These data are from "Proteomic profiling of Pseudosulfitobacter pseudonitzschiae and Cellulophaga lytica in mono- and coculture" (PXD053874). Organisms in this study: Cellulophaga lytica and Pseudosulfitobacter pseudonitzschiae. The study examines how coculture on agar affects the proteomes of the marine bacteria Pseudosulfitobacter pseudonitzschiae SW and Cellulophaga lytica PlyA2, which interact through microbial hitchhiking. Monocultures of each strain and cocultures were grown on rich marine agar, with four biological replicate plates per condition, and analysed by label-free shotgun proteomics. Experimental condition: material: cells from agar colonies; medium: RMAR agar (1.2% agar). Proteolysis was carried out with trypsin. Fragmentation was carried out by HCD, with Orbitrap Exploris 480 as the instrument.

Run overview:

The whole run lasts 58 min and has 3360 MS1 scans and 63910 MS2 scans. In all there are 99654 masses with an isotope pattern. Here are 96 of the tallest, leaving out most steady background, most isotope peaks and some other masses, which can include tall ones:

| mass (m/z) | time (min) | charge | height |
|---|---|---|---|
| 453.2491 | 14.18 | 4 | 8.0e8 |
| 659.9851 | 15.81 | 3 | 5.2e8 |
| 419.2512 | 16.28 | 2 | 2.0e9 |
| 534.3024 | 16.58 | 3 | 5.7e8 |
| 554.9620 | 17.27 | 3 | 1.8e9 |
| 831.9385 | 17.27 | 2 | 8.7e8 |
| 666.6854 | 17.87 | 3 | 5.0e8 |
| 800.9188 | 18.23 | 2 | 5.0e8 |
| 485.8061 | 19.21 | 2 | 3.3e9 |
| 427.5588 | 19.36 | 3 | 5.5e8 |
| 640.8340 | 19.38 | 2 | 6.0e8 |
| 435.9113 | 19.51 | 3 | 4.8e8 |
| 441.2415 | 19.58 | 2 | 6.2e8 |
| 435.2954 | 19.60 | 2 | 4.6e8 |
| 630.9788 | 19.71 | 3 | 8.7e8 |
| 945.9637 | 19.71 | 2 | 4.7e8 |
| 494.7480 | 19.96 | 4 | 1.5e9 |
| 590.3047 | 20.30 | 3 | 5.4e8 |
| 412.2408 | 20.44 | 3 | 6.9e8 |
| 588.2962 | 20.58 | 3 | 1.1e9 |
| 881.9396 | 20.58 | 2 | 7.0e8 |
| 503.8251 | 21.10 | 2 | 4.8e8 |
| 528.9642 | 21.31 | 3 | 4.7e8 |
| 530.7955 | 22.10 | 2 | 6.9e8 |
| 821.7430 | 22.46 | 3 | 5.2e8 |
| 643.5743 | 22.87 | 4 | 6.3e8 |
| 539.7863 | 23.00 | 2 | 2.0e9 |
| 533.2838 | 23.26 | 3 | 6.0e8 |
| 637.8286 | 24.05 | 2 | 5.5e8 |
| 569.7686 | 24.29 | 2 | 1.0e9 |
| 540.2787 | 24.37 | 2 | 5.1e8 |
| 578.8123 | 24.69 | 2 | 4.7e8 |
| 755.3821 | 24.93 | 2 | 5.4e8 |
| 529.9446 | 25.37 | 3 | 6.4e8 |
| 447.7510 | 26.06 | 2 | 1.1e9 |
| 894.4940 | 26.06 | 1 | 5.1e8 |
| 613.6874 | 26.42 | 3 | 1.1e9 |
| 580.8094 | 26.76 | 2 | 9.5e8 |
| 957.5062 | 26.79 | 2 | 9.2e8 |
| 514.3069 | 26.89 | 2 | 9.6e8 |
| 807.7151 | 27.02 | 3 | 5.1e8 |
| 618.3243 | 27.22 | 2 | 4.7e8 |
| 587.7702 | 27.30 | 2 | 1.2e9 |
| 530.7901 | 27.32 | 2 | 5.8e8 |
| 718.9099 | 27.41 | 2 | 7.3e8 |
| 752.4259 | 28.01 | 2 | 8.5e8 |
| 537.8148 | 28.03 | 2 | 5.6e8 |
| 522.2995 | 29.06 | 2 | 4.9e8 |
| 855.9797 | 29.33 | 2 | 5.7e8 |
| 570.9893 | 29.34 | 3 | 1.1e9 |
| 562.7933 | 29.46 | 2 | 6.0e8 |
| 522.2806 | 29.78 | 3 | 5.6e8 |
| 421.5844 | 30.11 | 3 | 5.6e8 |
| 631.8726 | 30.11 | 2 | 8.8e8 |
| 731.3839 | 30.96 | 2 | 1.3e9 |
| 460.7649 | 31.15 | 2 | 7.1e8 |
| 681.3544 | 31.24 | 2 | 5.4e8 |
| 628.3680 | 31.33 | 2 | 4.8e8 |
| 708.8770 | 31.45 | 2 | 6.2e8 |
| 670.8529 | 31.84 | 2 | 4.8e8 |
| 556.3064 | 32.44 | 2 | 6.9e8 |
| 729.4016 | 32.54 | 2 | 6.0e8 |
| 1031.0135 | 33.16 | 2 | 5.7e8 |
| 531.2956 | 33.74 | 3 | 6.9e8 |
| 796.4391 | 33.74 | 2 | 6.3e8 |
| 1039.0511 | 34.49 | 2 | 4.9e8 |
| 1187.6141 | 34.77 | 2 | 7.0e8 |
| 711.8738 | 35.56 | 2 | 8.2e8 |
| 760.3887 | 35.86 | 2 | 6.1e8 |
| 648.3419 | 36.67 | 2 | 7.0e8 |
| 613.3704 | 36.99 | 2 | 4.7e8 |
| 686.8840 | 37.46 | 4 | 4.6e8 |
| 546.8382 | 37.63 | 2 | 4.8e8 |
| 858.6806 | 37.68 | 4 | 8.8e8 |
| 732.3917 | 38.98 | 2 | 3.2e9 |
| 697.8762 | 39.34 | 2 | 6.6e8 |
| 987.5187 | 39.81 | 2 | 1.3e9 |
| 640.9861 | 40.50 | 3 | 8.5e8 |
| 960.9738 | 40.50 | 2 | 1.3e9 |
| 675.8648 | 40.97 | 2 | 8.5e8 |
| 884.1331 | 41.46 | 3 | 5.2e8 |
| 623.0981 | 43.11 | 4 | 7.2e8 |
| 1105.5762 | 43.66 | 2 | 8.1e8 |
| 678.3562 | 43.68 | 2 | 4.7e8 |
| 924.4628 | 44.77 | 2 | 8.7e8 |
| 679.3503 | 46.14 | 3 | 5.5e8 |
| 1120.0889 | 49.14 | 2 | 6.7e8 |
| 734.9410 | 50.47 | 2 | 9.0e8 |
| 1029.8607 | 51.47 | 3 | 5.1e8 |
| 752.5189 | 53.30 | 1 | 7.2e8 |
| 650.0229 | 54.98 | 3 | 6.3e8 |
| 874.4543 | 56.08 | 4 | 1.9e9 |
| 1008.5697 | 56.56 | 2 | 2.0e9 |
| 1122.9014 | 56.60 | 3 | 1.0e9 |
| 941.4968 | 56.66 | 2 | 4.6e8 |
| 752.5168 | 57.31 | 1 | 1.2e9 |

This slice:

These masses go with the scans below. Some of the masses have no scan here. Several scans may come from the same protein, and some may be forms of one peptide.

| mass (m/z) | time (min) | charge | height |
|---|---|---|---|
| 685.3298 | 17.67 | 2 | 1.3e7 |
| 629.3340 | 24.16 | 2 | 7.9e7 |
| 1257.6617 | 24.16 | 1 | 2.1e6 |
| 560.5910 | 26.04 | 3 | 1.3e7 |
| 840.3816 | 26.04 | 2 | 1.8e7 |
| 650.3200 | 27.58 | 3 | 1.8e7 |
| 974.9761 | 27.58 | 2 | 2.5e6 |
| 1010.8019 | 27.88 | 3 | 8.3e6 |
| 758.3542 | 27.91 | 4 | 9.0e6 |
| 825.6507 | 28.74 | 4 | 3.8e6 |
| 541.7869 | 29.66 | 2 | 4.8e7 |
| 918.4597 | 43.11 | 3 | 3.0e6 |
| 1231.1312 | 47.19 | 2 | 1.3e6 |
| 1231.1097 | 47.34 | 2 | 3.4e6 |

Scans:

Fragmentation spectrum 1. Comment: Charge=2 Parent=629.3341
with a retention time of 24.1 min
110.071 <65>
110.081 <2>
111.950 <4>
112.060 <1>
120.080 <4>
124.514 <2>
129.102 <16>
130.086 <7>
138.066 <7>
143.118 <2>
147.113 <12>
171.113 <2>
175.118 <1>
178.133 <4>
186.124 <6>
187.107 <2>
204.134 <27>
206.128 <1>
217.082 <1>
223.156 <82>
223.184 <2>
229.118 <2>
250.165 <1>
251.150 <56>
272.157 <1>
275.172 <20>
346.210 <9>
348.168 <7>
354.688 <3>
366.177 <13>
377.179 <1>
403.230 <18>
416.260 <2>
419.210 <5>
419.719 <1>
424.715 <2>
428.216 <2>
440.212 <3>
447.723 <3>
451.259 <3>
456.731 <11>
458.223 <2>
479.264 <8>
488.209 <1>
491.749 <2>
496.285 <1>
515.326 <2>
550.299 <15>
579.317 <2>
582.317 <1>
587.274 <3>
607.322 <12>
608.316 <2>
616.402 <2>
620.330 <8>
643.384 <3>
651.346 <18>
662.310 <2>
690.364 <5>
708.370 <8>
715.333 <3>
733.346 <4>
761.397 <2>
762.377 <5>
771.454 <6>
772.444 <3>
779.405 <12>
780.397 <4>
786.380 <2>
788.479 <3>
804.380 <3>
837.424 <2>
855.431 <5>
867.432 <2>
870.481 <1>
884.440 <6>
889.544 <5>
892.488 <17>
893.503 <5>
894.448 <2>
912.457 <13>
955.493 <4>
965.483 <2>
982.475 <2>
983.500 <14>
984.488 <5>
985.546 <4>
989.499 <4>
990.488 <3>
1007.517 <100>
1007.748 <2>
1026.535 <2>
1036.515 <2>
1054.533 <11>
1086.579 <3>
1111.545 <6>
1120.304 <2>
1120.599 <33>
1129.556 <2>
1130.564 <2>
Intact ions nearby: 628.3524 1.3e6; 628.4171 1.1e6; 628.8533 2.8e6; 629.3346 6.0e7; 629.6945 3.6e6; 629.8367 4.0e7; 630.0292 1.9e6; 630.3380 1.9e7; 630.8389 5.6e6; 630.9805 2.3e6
Annotation:
imm. H 110.071
imm. F 120.080
y1-H2O 129.102
y1-NH3 130.086
y1 147.113
y2-H2O 186.124
y2-NH3 187.107
y2 204.134
a2 223.156
ID internal 229.118
b2 251.150
y3 275.172
y4 346.210
b3-H2O 348.168
b6++ 354.688
b3 366.177
y5 403.230
b8-H2O++ 447.723
b8++ 456.731
DLQT internal 458.223
b4 479.264
y6 550.299
b5 607.322
p-H2O++ 620.330
y7 651.346
b6-H2O 690.364
b6 708.370
y8-H2O 761.397
y8-NH3 762.377
y8 779.405
b7-H2O 837.424
b7 855.431
y9 892.488
b8-H2O 894.448
b8 912.457
b9-H2O 965.483
b9 983.500
y10-H2O 989.499
y10-NH3 990.488
y10 1007.517
a10 1026.535
b10-H2O 1036.515
b10 1054.533
b11 1111.545
y11 1120.599
Top candidate: HIDLQTFGAAGK
Chance of being right: 0.99
Protein: TonB-dependent receptor plug (Celly_2141, F0REY7)

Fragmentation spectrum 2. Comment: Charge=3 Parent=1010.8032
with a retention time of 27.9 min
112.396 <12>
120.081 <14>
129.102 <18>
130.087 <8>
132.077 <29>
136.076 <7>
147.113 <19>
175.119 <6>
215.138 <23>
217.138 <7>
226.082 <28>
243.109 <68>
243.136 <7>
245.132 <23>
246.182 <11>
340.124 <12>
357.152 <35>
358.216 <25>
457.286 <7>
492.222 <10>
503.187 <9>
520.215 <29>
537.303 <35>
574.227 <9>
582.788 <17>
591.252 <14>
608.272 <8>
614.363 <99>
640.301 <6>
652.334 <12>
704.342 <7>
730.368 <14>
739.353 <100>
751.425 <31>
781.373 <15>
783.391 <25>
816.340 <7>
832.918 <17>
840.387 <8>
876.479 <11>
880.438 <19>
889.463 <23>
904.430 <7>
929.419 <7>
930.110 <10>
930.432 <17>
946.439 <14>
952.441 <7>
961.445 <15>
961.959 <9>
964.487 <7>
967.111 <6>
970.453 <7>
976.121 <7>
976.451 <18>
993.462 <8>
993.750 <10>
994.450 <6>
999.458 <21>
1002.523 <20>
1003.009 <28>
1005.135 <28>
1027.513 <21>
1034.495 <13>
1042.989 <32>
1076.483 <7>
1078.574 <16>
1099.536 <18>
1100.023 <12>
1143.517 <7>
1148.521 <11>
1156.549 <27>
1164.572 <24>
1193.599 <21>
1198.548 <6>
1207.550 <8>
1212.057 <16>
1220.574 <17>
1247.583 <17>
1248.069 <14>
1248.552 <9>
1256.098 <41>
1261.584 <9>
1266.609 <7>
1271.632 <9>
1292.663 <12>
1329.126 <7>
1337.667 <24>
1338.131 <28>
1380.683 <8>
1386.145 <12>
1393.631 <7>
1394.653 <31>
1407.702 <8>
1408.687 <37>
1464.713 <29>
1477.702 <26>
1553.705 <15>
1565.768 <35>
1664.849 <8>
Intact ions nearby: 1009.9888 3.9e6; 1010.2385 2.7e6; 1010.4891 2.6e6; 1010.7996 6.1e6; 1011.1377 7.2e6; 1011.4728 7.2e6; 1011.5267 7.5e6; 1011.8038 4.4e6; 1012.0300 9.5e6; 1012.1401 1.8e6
Annotation:
imm. F 120.081
y1-H2O 129.102
y1-NH3 130.087
imm. Y 136.076
y1 147.113
b2-NH3 226.082
b2 243.109
y2 246.182
b3-NH3 340.124
b3 357.152
a4 492.222
b4-NH3 503.187
b4 520.215
y5 537.303
b5-NH3 574.227
y10++ 582.788
b5 591.252
y11++ 640.301
y6 652.334
y13++ 739.353
y7 781.373
y15++ 840.387
y8 880.438
y16++ 904.430
b8-NH3 929.419
b8 946.439
y17-H2O++ 952.441
y17++ 961.445
p-NH3+++ 1005.135
y9 1027.513
y18++ 1042.989
y19++ 1099.536
y20++ 1156.549
y10 1164.572
y21-NH3++ 1212.057
y21++ 1220.574
y22-NH3++ 1247.583
y22++ 1256.098
y11-H2O 1261.584
y23-NH3++ 1329.126
y24-NH3++ 1386.145
y24++ 1394.653
y13 1477.702
b13 1553.705
Top candidate: NQNYAQNIYNKSDPTDHFVEDGSFVK
Chance of being right: 0.99
Protein: TonB-dependent receptor plug (Celly_2141, F0REY7)

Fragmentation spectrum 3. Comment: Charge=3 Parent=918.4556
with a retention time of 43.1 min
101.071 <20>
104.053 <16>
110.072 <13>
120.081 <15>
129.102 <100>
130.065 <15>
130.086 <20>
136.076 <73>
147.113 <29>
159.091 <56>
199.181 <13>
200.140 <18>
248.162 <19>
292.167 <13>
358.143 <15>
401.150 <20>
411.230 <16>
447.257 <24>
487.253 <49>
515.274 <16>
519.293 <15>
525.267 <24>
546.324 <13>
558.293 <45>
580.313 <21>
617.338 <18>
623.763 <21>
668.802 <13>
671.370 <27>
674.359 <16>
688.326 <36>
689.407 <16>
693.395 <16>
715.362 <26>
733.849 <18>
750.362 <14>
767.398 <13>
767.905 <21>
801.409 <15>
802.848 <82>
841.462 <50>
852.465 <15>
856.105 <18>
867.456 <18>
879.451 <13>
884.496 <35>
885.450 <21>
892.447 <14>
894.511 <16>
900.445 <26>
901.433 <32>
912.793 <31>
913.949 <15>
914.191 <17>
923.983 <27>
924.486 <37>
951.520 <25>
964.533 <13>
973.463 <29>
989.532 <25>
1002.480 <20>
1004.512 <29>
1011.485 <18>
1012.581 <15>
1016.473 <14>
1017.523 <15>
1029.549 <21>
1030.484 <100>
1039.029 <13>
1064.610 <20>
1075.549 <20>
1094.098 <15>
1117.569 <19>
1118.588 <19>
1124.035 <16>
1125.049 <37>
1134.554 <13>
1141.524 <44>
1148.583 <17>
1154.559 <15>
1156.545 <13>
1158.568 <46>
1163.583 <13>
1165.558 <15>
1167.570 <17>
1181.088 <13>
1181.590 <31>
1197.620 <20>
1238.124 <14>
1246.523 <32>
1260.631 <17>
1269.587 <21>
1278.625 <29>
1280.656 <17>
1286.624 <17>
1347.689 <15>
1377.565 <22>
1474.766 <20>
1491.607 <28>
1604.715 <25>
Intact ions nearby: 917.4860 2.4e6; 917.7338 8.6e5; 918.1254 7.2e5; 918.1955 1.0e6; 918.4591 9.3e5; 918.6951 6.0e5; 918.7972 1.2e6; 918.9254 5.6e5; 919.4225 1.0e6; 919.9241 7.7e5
Annotation:
imm. Q 101.071
y1-H2O 129.102
y1-NH3 130.086
imm. Y 136.076
y1 147.113
imm. W 159.091
y2 248.162
b2 292.167
y3 411.230
LGLY internal 447.257
b4 519.293
y4 525.267
b5-H2O 558.293
y5 688.326
b6 689.407
y6 801.409
b7 852.465
p-NH3+++ 912.793
b8 951.520
y8 973.463
y9 1030.484
b9 1064.610
y10-NH3 1141.524
y20-H2O++ 1165.558
y11-H2O 1269.587
y22-H2O++ 1286.624
Top candidate: YKNLGLYVLTDWQ(+0.98)QGGDIYNYTK
Chance of being right: 0.40
Lower-ranked matches: YKNLGLYVLTDWQQGGDIYNYTK with an M+1 precursor 0.35; YKNLGLYVLTDWQQ(+0.98)GGDIYNYTK 0.15
Protein: TonB-dependent receptor plug (Celly_2141, F0REY7)

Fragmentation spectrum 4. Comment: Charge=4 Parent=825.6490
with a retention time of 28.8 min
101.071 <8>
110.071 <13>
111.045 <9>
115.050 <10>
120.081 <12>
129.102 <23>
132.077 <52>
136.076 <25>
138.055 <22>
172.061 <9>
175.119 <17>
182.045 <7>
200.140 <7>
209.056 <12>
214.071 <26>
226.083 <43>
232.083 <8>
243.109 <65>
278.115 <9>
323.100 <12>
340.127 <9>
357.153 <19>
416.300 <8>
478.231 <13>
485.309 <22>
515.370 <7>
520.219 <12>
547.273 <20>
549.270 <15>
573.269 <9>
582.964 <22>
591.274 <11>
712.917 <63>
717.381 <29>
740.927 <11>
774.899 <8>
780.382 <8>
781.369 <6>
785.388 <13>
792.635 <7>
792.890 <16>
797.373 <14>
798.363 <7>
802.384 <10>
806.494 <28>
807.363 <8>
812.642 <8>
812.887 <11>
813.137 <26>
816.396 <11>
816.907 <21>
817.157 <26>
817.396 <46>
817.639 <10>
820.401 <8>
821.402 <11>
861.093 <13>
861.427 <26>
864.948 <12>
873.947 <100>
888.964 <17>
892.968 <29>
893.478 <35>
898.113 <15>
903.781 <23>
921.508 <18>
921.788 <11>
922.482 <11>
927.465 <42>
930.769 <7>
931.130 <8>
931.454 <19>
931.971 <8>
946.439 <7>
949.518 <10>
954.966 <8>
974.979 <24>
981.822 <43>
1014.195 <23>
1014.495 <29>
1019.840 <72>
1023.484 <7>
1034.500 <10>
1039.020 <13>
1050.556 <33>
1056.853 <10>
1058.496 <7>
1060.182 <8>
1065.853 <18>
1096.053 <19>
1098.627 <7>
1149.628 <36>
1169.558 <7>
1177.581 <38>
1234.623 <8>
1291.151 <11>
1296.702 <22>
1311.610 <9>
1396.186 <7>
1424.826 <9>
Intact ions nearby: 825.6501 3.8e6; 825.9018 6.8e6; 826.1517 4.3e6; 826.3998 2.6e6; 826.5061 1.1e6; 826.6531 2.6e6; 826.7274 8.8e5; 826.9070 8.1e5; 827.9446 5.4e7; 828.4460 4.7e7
Against scan 2, the neutral mass is about 269.18 Da heavier. Shared peaks include that scan's b2, b3, b4 and b8. Moved by the same mass: scan 2's y1 to 416.300 (y3 here), y2 to 515.370 (y4 here), y5 to 806.494 (y7 here), y6 to 921.508 (y8 here), y7 to 1050.556 (y9 here).
Annotation:
imm. Q 101.071
imm. H 110.071
imm. F 120.081
imm. Y 136.076
y1 175.119
y3-NH3++ 200.140
b2-NH3 226.083
b2 243.109
NY internal 278.115
b3-NH3 340.127
b3 357.153
y3 416.300
y4 515.370
b4 520.219
y15+++ 582.964
y12++ 717.381
y13++ 774.899
y20+++ 785.388
y7 806.494
y14-NH3++ 816.907
p-NH3++++ 821.402
y22+++ 861.093
y22+++ M+1 861.427
y15-H2O++ 864.948
y15++ 873.947
y23+++ 903.781
y8 921.508
y24+++ 927.465
y16++ 931.454
b8 946.439
y17++ 974.979
y25+++ 981.822
y26+++ 1019.840
y18++ 1039.020
y9 1050.556
y19++ 1096.053
y10 1149.628
y20++ 1177.581
y22++ 1291.151
y11 1296.702
Top candidate: NQNYAQNIYNKSDPTDHFVEDGSFVKIR
Chance of being right: 0.99
Protein: TonB-dependent receptor plug (Celly_2141, F0REY7)

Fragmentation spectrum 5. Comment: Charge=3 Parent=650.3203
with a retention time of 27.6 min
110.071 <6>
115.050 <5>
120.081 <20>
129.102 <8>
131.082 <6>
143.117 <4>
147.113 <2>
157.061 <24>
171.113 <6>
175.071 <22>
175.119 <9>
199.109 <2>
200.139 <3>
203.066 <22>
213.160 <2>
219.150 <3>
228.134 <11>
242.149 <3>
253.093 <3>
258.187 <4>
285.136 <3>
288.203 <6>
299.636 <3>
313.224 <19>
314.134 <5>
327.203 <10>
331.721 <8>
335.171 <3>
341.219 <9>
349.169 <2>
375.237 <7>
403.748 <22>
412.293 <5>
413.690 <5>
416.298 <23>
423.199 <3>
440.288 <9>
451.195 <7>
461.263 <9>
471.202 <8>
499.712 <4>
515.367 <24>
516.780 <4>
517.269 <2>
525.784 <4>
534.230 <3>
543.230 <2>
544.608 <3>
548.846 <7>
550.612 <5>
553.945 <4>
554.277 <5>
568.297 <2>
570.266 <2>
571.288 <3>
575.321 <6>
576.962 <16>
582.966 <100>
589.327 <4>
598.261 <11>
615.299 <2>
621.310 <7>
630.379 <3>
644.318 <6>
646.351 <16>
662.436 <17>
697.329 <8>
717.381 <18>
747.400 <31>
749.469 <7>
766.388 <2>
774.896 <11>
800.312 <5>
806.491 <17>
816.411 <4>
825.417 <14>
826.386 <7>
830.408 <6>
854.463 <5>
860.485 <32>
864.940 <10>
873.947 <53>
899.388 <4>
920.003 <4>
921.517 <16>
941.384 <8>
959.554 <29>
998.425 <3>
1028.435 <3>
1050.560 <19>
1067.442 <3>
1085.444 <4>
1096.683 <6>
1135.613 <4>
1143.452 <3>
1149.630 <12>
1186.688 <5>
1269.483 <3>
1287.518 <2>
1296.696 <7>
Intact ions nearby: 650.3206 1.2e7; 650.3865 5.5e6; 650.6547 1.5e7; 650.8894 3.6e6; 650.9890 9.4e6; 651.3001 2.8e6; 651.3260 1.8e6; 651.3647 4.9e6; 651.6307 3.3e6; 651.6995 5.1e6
Relative to scan 4, the neutral mass is about 1350.63 Da lighter. Recurring here: that scan's y8, y9, y10, y11, y12++, y13++, y15++ and y15+++.
Annotation:
imm. H 110.071
imm. F 120.081
PT-CO internal 171.113
a2 175.071
y1 175.119
PT internal 199.109
y3-NH3++ 200.139
b2 203.066
DH internal 253.093
y4++ 258.187
HF internal 285.136
y2 288.203
DPT internal 314.134
y5++ 331.721
y6++ 375.237
y7++ 403.748
y3 416.298
PTDH internal 451.195
y8++ 461.263
y4 515.367
y9-H2O++ 516.780
y9-NH3++ 517.269
y9++ 525.784
y14+++ 550.612
y10++ 575.321
y15+++ 582.966
PTDHF internal 598.261
y16+++ 621.310
p-H2O+++ 644.318
y5 662.436
PTDHFV internal 697.329
y12++ 717.381
y6 749.469
y13-NH3++ 766.388
y13++ 774.896
y7 806.491
y14-H2O++ 816.411
y14++ 825.417
y15-H2O++ 864.940
y15++ 873.947
b8 899.388
y8 921.517
b9 1028.435
y9 1050.560
b10 1143.452
y10 1149.630
b12 1287.518
y11 1296.696
Top candidate: SDPTDHFVEDGSFVKIR
Chance of being right: 0.99
Protein: TonB-dependent receptor plug (Celly_2141, F0REY7)

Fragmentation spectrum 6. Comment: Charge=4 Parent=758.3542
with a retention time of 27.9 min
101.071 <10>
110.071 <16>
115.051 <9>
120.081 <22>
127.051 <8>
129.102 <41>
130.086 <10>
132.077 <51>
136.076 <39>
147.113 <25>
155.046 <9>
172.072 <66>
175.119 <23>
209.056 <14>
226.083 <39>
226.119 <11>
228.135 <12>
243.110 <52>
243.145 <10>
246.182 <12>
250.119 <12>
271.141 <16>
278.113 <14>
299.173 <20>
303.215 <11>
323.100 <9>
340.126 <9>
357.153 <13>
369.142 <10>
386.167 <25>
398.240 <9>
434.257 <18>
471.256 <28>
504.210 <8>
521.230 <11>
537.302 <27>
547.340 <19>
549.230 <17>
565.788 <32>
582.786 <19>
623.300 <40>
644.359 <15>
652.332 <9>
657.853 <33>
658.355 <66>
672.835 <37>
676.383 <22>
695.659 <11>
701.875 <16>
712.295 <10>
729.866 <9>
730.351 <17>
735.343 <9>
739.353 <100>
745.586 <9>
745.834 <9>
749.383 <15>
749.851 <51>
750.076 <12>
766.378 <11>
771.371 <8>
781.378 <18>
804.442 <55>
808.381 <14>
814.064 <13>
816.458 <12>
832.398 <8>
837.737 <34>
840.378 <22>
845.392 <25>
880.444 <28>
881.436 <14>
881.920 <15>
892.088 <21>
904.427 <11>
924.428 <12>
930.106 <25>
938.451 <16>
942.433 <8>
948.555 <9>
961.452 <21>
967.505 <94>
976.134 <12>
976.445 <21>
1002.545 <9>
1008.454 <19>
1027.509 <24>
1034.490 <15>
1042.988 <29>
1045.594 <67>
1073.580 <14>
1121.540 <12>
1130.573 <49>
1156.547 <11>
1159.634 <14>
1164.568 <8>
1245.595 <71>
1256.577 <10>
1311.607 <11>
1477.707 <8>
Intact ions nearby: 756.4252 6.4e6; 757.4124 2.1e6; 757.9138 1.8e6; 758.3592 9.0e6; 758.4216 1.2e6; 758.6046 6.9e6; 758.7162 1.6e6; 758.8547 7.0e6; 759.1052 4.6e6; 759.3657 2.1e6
The same neutral mass as scan 2, in a different charge state and at about the same time. Recurring here: scan 2's y10++, y13, y13++, y15++, y16++, y17++, y18++ and y20++.
Annotation:
imm. Q 101.071
imm. H 110.071
imm. F 120.081
y1-H2O 129.102
y1-NH3 130.086
imm. Y 136.076
y1 147.113
b2-NH3 226.083
b2 243.110
y2 246.182
b3-NH3 340.126
b3 357.153
y5 537.302
y10++ 582.786
y6 652.332
y18+++ 695.659
y13-H2O++ 730.351
y13++ 739.353
y20+++ 771.371
y7 781.378
y21+++ 814.064
y22+++ 837.737
y15++ 840.378
y8 880.444
y23+++ 892.088
y16++ 904.427
y24+++ 930.106
y17++ 961.452
y9 1027.509
y18++ 1042.988
y20++ 1156.547
y10 1164.568
y13 1477.707
Top candidate: NQNYAQNIYNKSDPTDHFVEDGSFVK
Chance of being right: 0.99
Protein: TonB-dependent receptor plug (Celly_2141, F0REY7)

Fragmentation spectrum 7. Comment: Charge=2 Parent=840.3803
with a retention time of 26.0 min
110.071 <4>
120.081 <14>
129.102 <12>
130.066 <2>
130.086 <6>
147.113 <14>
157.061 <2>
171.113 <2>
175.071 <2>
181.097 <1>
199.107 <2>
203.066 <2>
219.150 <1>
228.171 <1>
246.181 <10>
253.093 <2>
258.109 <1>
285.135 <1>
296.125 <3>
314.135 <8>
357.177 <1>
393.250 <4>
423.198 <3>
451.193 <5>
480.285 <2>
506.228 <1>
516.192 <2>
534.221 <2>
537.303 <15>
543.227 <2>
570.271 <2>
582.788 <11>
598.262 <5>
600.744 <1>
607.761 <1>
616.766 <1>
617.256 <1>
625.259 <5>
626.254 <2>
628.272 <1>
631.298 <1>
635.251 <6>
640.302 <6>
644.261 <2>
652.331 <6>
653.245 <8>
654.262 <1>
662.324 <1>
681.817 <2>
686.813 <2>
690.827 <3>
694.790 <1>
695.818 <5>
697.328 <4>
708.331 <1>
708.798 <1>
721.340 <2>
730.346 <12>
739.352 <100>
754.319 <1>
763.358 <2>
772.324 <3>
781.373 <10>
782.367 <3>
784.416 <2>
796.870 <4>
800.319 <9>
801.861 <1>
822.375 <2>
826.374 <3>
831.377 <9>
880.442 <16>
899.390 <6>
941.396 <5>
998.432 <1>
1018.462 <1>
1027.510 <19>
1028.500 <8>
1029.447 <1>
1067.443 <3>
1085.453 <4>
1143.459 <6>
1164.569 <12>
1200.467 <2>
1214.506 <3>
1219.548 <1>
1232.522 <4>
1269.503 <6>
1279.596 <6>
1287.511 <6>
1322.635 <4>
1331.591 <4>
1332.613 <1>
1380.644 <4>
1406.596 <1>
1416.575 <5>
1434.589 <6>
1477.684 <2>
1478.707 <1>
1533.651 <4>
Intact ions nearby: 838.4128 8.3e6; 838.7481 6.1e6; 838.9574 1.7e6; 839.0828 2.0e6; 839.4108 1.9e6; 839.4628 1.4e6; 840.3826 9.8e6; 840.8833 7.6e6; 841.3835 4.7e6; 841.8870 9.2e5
Against scan 5, this peptide measures about 269.19 Da lighter. The peaks in common include that scan's b2, b8, b10 and b12. Shifted by that mass: scan 5's y4 to 246.181 (y2 here), y5 to 393.250 (y3 here), y6 to 480.285 (y4 here), y7 to 537.303 (y5 here), y8 to 652.331 (y6 here).
Annotation:
imm. H 110.071
imm. F 120.081
y1-H2O 129.102
y1-NH3 130.086
y1 147.113
PT-CO internal 171.113
a2 175.071
PT-H2O internal 181.097
PT internal 199.107
b2 203.066
y2-H2O 228.171
y2 246.181
DH internal 253.093
HF internal 285.135
DPT-H2O internal 296.125
DPT internal 314.135
y3 393.250
PTDH internal 451.193
y4 480.285
b5 516.192
y5 537.303
y10++ 582.788
PTDHF internal 598.262
b11++ 600.744
y11-H2O++ 631.298
y11++ 640.302
b12++ 644.261
y6 652.331
y12-H2O++ 681.817
y12++ 690.827
PTDHFV internal 697.328
y13-H2O++ 730.346
y13++ 739.352
y7-H2O 763.358
a7 772.324
y7 781.373
y14++ 796.870
b7 800.319
p-H2O++ 831.377
y8 880.442
b8 899.390
y9 1027.510
b10 1143.459
y10 1164.569
b12-H2O 1269.503
y11 1279.596
b12 1287.511
y12 1380.644
b13-H2O 1416.575
b13 1434.589
y13 1477.684
b14 1533.651
Top candidate: SDPTDHFVEDGSFVK
Chance of being right: 0.99
Protein: TonB-dependent receptor plug (Celly_2141, F0REY7)

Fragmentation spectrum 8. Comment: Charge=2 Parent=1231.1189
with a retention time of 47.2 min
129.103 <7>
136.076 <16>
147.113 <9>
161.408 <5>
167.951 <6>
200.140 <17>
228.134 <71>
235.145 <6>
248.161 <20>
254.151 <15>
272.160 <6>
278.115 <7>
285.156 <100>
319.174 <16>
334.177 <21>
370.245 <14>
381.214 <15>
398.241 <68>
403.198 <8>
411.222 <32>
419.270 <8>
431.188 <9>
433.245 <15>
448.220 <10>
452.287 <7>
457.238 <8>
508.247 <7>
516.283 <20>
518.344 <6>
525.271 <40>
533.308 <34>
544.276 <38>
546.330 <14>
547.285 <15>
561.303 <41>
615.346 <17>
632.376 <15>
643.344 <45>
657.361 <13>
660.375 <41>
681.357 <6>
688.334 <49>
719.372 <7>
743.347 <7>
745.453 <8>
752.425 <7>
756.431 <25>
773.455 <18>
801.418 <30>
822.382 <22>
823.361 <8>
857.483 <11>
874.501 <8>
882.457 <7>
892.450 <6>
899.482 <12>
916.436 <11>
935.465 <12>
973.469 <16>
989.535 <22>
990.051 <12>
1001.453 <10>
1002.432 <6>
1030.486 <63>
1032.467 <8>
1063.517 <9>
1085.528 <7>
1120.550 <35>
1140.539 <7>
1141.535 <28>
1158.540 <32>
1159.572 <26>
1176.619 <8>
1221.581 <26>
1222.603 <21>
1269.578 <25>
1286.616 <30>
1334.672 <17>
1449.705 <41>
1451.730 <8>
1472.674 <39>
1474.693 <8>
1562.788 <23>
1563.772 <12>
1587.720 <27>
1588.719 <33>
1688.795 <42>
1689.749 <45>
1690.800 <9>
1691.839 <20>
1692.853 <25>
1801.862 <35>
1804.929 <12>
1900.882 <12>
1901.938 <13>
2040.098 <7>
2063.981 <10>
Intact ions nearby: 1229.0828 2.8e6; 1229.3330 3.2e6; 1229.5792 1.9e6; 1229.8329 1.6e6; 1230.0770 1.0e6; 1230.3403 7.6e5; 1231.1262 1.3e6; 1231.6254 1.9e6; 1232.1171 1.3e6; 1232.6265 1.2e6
Annotation:
y1-H2O 129.103
imm. Y 136.076
y1 147.113
a2 200.140
b2 228.134
y2 248.161
YN internal 278.115
b3 285.156
GLY internal 334.177
a4 370.245
b4-NH3 381.214
b4 398.241
y3 411.222
GLYV internal 433.245
y4-NH3 508.247
y4 525.271
a5 533.308
b5-NH3 544.276
b5 561.303
a6 632.376
b6-NH3 643.344
b6 660.375
y5 688.334
b7-NH3 756.431
b7 773.455
y6 801.418
b8-NH3 857.483
b8 874.501
y7 916.436
y8 973.469
b9 989.535
y9 1030.486
y10-H2O 1140.539
y10-NH3 1141.535
y10 1158.540
p-NH3++ 1222.603
y11-NH3 1269.578
y11 1286.616
y12 1472.674
y13 1587.720
y13 M+1 1588.719
y15 1801.862
y16 1900.882
y17 2063.981
Top candidate: NLGLYVLTDWQQGGDIYNYTK
Chance of being right: 0.90
Protein: TonB-dependent receptor plug (Celly_2141, F0REY7)

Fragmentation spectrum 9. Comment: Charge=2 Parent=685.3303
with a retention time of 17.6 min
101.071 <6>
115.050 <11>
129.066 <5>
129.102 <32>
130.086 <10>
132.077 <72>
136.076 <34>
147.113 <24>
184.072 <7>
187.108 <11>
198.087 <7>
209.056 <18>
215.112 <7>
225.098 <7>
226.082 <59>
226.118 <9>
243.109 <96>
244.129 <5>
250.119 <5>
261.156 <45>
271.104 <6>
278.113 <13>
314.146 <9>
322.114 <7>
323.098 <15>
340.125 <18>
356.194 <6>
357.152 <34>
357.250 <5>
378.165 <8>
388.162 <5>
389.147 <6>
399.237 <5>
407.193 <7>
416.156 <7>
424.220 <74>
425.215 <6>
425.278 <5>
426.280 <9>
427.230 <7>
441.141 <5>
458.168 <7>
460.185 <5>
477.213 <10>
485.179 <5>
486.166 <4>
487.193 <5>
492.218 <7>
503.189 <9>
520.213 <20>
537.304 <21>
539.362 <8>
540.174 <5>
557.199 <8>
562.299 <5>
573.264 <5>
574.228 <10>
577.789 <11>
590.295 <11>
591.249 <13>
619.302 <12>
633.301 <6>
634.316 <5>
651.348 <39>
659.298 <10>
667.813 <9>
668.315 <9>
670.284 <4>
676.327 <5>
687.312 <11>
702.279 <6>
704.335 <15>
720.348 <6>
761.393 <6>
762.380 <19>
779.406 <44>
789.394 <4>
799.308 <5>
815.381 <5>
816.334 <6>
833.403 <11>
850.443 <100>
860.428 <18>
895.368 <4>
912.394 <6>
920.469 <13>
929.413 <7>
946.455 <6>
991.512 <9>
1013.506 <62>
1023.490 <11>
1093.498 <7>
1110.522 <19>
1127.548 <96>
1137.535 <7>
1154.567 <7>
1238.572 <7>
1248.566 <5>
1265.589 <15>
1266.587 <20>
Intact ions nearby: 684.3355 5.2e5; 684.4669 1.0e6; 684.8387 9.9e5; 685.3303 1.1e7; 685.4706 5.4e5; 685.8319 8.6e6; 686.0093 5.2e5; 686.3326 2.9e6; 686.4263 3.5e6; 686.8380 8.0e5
Against scan 6, this peptide measures about 1660.74 Da lighter. Recurring here: that scan's b2, b3 and y1.
Annotation:
imm. Q 101.071
y1-H2O 129.102
y1-NH3 130.086
imm. Y 136.076
y1 147.113
a2 215.112
b2-H2O 225.098
b2-NH3 226.082
b2 243.109
y2-NH3 244.129
NY-CO internal 250.119
y2 261.156
NY internal 278.113
AQN internal 314.146
b3-NH3 340.125
QNI internal 356.194
b3 357.152
y3-NH3 407.193
y3 424.220
AQNI internal 427.230
QNYA internal 477.213
a4 492.218
b4-NH3 503.189
b4 520.213
y4 537.304
b5-NH3 574.228
b5 591.249
y5-NH3 634.316
y5 651.348
p-H2O++ 676.327
b6-NH3 702.279
y6-NH3 762.380
y6 779.406
b7-NH3 816.334
y7 850.443
b8-NH3 929.413
y8 1013.506
y9-NH3 1110.522
y9 1127.548
y10-NH3 1238.572
Top candidate: NQNYAQNIYNK
Chance of being right: 0.99
Protein: TonB-dependent receptor plug (Celly_2141, F0REY7)

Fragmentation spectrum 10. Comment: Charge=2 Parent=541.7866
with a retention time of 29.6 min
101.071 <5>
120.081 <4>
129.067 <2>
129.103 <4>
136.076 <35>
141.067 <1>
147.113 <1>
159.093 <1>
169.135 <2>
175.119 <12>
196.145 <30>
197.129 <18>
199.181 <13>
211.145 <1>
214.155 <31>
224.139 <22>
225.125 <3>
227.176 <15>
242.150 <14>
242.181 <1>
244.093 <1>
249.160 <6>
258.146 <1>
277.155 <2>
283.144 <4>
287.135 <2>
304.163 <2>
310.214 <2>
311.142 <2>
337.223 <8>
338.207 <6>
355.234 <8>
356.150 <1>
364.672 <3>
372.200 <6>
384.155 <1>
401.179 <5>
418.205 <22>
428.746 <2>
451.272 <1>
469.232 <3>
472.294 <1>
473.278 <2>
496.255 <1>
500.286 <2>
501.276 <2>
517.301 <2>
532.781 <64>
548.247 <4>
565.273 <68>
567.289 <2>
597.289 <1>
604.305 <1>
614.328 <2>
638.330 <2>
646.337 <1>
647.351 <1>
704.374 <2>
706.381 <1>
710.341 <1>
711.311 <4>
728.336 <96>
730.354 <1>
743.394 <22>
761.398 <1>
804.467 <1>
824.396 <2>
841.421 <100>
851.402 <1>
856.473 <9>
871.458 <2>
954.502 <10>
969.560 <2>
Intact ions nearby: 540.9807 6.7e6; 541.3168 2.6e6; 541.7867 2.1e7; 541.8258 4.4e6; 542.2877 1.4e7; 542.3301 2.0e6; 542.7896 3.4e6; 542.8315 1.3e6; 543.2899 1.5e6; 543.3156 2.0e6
Annotation:
a1 101.071
imm. F 120.081
imm. Y 136.076
y1 175.119
LL-CO internal 199.181
a2 214.155
b2-H2O 224.139
b2-NH3 225.125
LL internal 227.176
b2 242.150
NE internal 244.093
LY-CO internal 249.160
LY internal 277.155
YF-CO internal 283.144
y2-NH3 287.135
y2 304.163
YF internal 311.142
b3-H2O 337.223
b3-NH3 338.207
b3 355.234
y5++ 364.672
y3-NH3 401.179
y3 418.205
b4-H2O 500.286
b4-NH3 501.276
p-H2O++ 532.781
y4-NH3 548.247
y4 565.273
b5-H2O 647.351
y5-NH3 711.311
y5 728.336
b6-H2O 761.398
y6-NH3 824.396
y6 841.421
y7 954.502
Top candidate: QLLYFNER
Chance of being right: 0.99
Protein: TonB-dependent receptor plug (Celly_2141, F0REY7)

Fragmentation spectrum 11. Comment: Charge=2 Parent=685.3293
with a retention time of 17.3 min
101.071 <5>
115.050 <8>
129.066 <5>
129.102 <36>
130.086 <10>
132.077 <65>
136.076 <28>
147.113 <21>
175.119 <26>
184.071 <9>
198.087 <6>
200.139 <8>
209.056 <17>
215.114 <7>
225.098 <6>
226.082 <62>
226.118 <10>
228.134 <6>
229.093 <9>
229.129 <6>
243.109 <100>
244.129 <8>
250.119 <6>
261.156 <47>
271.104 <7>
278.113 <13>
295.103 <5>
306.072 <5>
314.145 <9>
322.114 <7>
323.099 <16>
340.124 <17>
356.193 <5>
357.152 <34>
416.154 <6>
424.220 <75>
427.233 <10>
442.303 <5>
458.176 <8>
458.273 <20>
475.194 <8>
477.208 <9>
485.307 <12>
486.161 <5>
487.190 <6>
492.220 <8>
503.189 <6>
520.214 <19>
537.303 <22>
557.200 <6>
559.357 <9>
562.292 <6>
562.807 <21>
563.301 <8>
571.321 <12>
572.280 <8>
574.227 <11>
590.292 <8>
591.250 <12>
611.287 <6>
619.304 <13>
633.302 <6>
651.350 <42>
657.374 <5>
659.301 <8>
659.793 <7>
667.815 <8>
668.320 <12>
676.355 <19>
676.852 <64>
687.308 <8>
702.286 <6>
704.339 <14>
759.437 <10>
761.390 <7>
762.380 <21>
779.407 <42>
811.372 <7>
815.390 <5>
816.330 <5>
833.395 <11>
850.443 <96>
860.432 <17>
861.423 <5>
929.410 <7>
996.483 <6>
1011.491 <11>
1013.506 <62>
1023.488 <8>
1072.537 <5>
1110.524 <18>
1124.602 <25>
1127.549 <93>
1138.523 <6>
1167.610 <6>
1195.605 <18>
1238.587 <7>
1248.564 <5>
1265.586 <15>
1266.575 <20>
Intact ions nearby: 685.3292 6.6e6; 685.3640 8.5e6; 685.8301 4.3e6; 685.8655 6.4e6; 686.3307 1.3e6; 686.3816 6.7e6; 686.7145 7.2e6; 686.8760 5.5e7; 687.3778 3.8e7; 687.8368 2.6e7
Same precursor as scan 9 and at about the same time. Recurring here: that scan's y2, y3, y4, y5, y6, y7, y8 and y9.
Annotation:
imm. Q 101.071
y1-H2O 129.102
y1-NH3 130.086
imm. Y 136.076
y1 147.113
NI-CO internal 200.139
a2 215.114
b2-H2O 225.098
b2-NH3 226.082
NI internal 228.134
b2 243.109
y2-NH3 244.129
NY-CO internal 250.119
y2 261.156
NY internal 278.113
AQN internal 314.145
b3-NH3 340.124
QNI internal 356.193
b3 357.152
y3 424.220
AQNI internal 427.233
QNYA internal 477.208
a4 492.220
b4-NH3 503.189
b4 520.214
y4 537.303
b5-NH3 574.227
b5 591.250
y5 651.350
b6-NH3 702.286
y6-NH3 762.380
y6 779.407
b7-NH3 816.330
y7 850.443
b8-NH3 929.410
y8-NH3 996.483
y8 1013.506
y9-NH3 1110.524
y9 1127.549
y10-NH3 1238.587
Top candidate: NQNYAQNIYNK
Chance of being right: 0.99
Protein: TonB-dependent receptor plug (Celly_2141, F0REY7)
Another precursor seems to contribute: NNPERAESILAR/2 at m/z 685.37, with y1 175.119, b2 229.093, y5 559.357, b5 611.287, y7 759.437, b7 811.372, b9 1011.491, b11 1195.605

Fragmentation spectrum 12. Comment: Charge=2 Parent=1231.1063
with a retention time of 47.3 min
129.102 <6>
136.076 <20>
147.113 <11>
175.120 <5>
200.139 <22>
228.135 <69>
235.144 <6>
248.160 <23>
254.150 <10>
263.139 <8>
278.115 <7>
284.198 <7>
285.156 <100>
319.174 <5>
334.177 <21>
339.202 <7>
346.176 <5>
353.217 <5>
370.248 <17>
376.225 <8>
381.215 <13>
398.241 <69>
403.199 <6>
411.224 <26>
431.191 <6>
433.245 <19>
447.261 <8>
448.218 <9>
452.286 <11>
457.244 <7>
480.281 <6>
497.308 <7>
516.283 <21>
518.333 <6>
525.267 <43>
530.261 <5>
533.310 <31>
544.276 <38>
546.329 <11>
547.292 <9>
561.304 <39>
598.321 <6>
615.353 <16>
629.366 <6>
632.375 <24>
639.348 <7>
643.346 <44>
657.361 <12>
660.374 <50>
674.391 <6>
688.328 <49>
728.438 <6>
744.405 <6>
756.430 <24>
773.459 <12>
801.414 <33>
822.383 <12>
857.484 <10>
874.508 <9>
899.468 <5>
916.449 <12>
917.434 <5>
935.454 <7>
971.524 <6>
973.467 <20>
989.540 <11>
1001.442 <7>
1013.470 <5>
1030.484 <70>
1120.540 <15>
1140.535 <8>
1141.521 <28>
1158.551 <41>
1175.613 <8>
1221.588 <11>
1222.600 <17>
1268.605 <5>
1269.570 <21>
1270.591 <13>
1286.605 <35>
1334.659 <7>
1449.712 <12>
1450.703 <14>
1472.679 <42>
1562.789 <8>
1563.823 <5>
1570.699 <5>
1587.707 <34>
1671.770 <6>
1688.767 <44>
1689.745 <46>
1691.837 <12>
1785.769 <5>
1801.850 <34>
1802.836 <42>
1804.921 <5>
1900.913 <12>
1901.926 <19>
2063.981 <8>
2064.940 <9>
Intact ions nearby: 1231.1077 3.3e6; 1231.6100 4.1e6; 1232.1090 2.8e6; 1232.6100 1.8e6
Same precursor as scan 8 and at about the same time. The peaks in common include that scan's y9, y10, y11, y12, y13, y15, y16 and y17.
Annotation:
y1-H2O 129.102
imm. Y 136.076
y1 147.113
a2 200.139
b2 228.135
YV-CO internal 235.144
y2 248.160
YV internal 263.139
YN internal 278.115
LGL internal 284.198
b3 285.156
GLY internal 334.177
a4 370.248
LYV internal 376.225
b4-NH3 381.215
b4 398.241
y3 411.224
GLYV internal 433.245
LGLY internal 447.261
y4 525.267
a5 533.310
b5-NH3 544.276
b5 561.304
a6 632.375
b6-NH3 643.346
b6 660.374
y5 688.328
b7-NH3 756.430
b7 773.459
y6 801.414
b8-NH3 857.484
b8 874.508
y7 916.449
b9-H2O 971.524
y8 973.467
b9 989.540
y9-NH3 1013.470
y9 1030.484
y10-H2O 1140.535
y10-NH3 1141.521
y10 1158.551
b10 1175.613
p-NH3++ 1222.600
y11-H2O 1268.605
y11-NH3 1269.570
y11 1286.605
y12 1472.679
y13-NH3 1570.699
y13 1587.707
y14 1688.767
y15 1801.850
y16 1900.913
y16 M+1 1901.926
y17 2063.981
Top candidate: NLGLYVLTDWQQGGDIYNYTK
Chance of being right: 0.99
Protein: TonB-dependent receptor plug (Celly_2141, F0REY7)

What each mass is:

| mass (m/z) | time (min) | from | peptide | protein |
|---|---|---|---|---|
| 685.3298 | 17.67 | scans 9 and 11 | NQNYAQNIYNK | TonB-dependent receptor plug (F0REY7) |
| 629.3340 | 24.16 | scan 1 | HIDLQTFGAAGK | TonB-dependent receptor plug (F0REY7) |
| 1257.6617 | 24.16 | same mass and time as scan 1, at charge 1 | HIDLQTFGAAGK | TonB-dependent receptor plug (F0REY7) |
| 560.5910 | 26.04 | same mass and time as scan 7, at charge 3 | SDPTDHFVEDGSFVK | TonB-dependent receptor plug (F0REY7) |
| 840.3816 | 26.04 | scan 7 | SDPTDHFVEDGSFVK | TonB-dependent receptor plug (F0REY7) |
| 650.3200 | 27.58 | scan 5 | SDPTDHFVEDGSFVKIR | TonB-dependent receptor plug (F0REY7) |
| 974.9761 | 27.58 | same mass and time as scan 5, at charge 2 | SDPTDHFVEDGSFVKIR | TonB-dependent receptor plug (F0REY7) |
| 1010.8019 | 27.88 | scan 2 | NQNYAQNIYNKSDPTDHFVEDGSFVK | TonB-dependent receptor plug (F0REY7) |
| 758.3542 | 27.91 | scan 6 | NQNYAQNIYNKSDPTDHFVEDGSFVK | TonB-dependent receptor plug (F0REY7) |
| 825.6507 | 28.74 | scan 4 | NQNYAQNIYNKSDPTDHFVEDGSFVKIR | TonB-dependent receptor plug (F0REY7) |
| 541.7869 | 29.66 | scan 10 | QLLYFNER | TonB-dependent receptor plug (F0REY7) |
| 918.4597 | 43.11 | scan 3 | YKNLGLYVLTDWQ(+0.98)QGGDIYNYTK (uncertain) | TonB-dependent receptor plug (F0REY7) |
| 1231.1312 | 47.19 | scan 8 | NLGLYVLTDWQQGGDIYNYTK | TonB-dependent receptor plug (F0REY7) |
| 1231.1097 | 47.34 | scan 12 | NLGLYVLTDWQQGGDIYNYTK | TonB-dependent receptor plug (F0REY7) |

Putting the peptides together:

- Scans 1, 2, 3, 4, 5, 6, 7, 8, 9, 10, 11 and 12: 9 peptides of TonB-dependent receptor plug (Celly_2141, F0REY7). These scans cover residues 890-960 of its 1033 residues.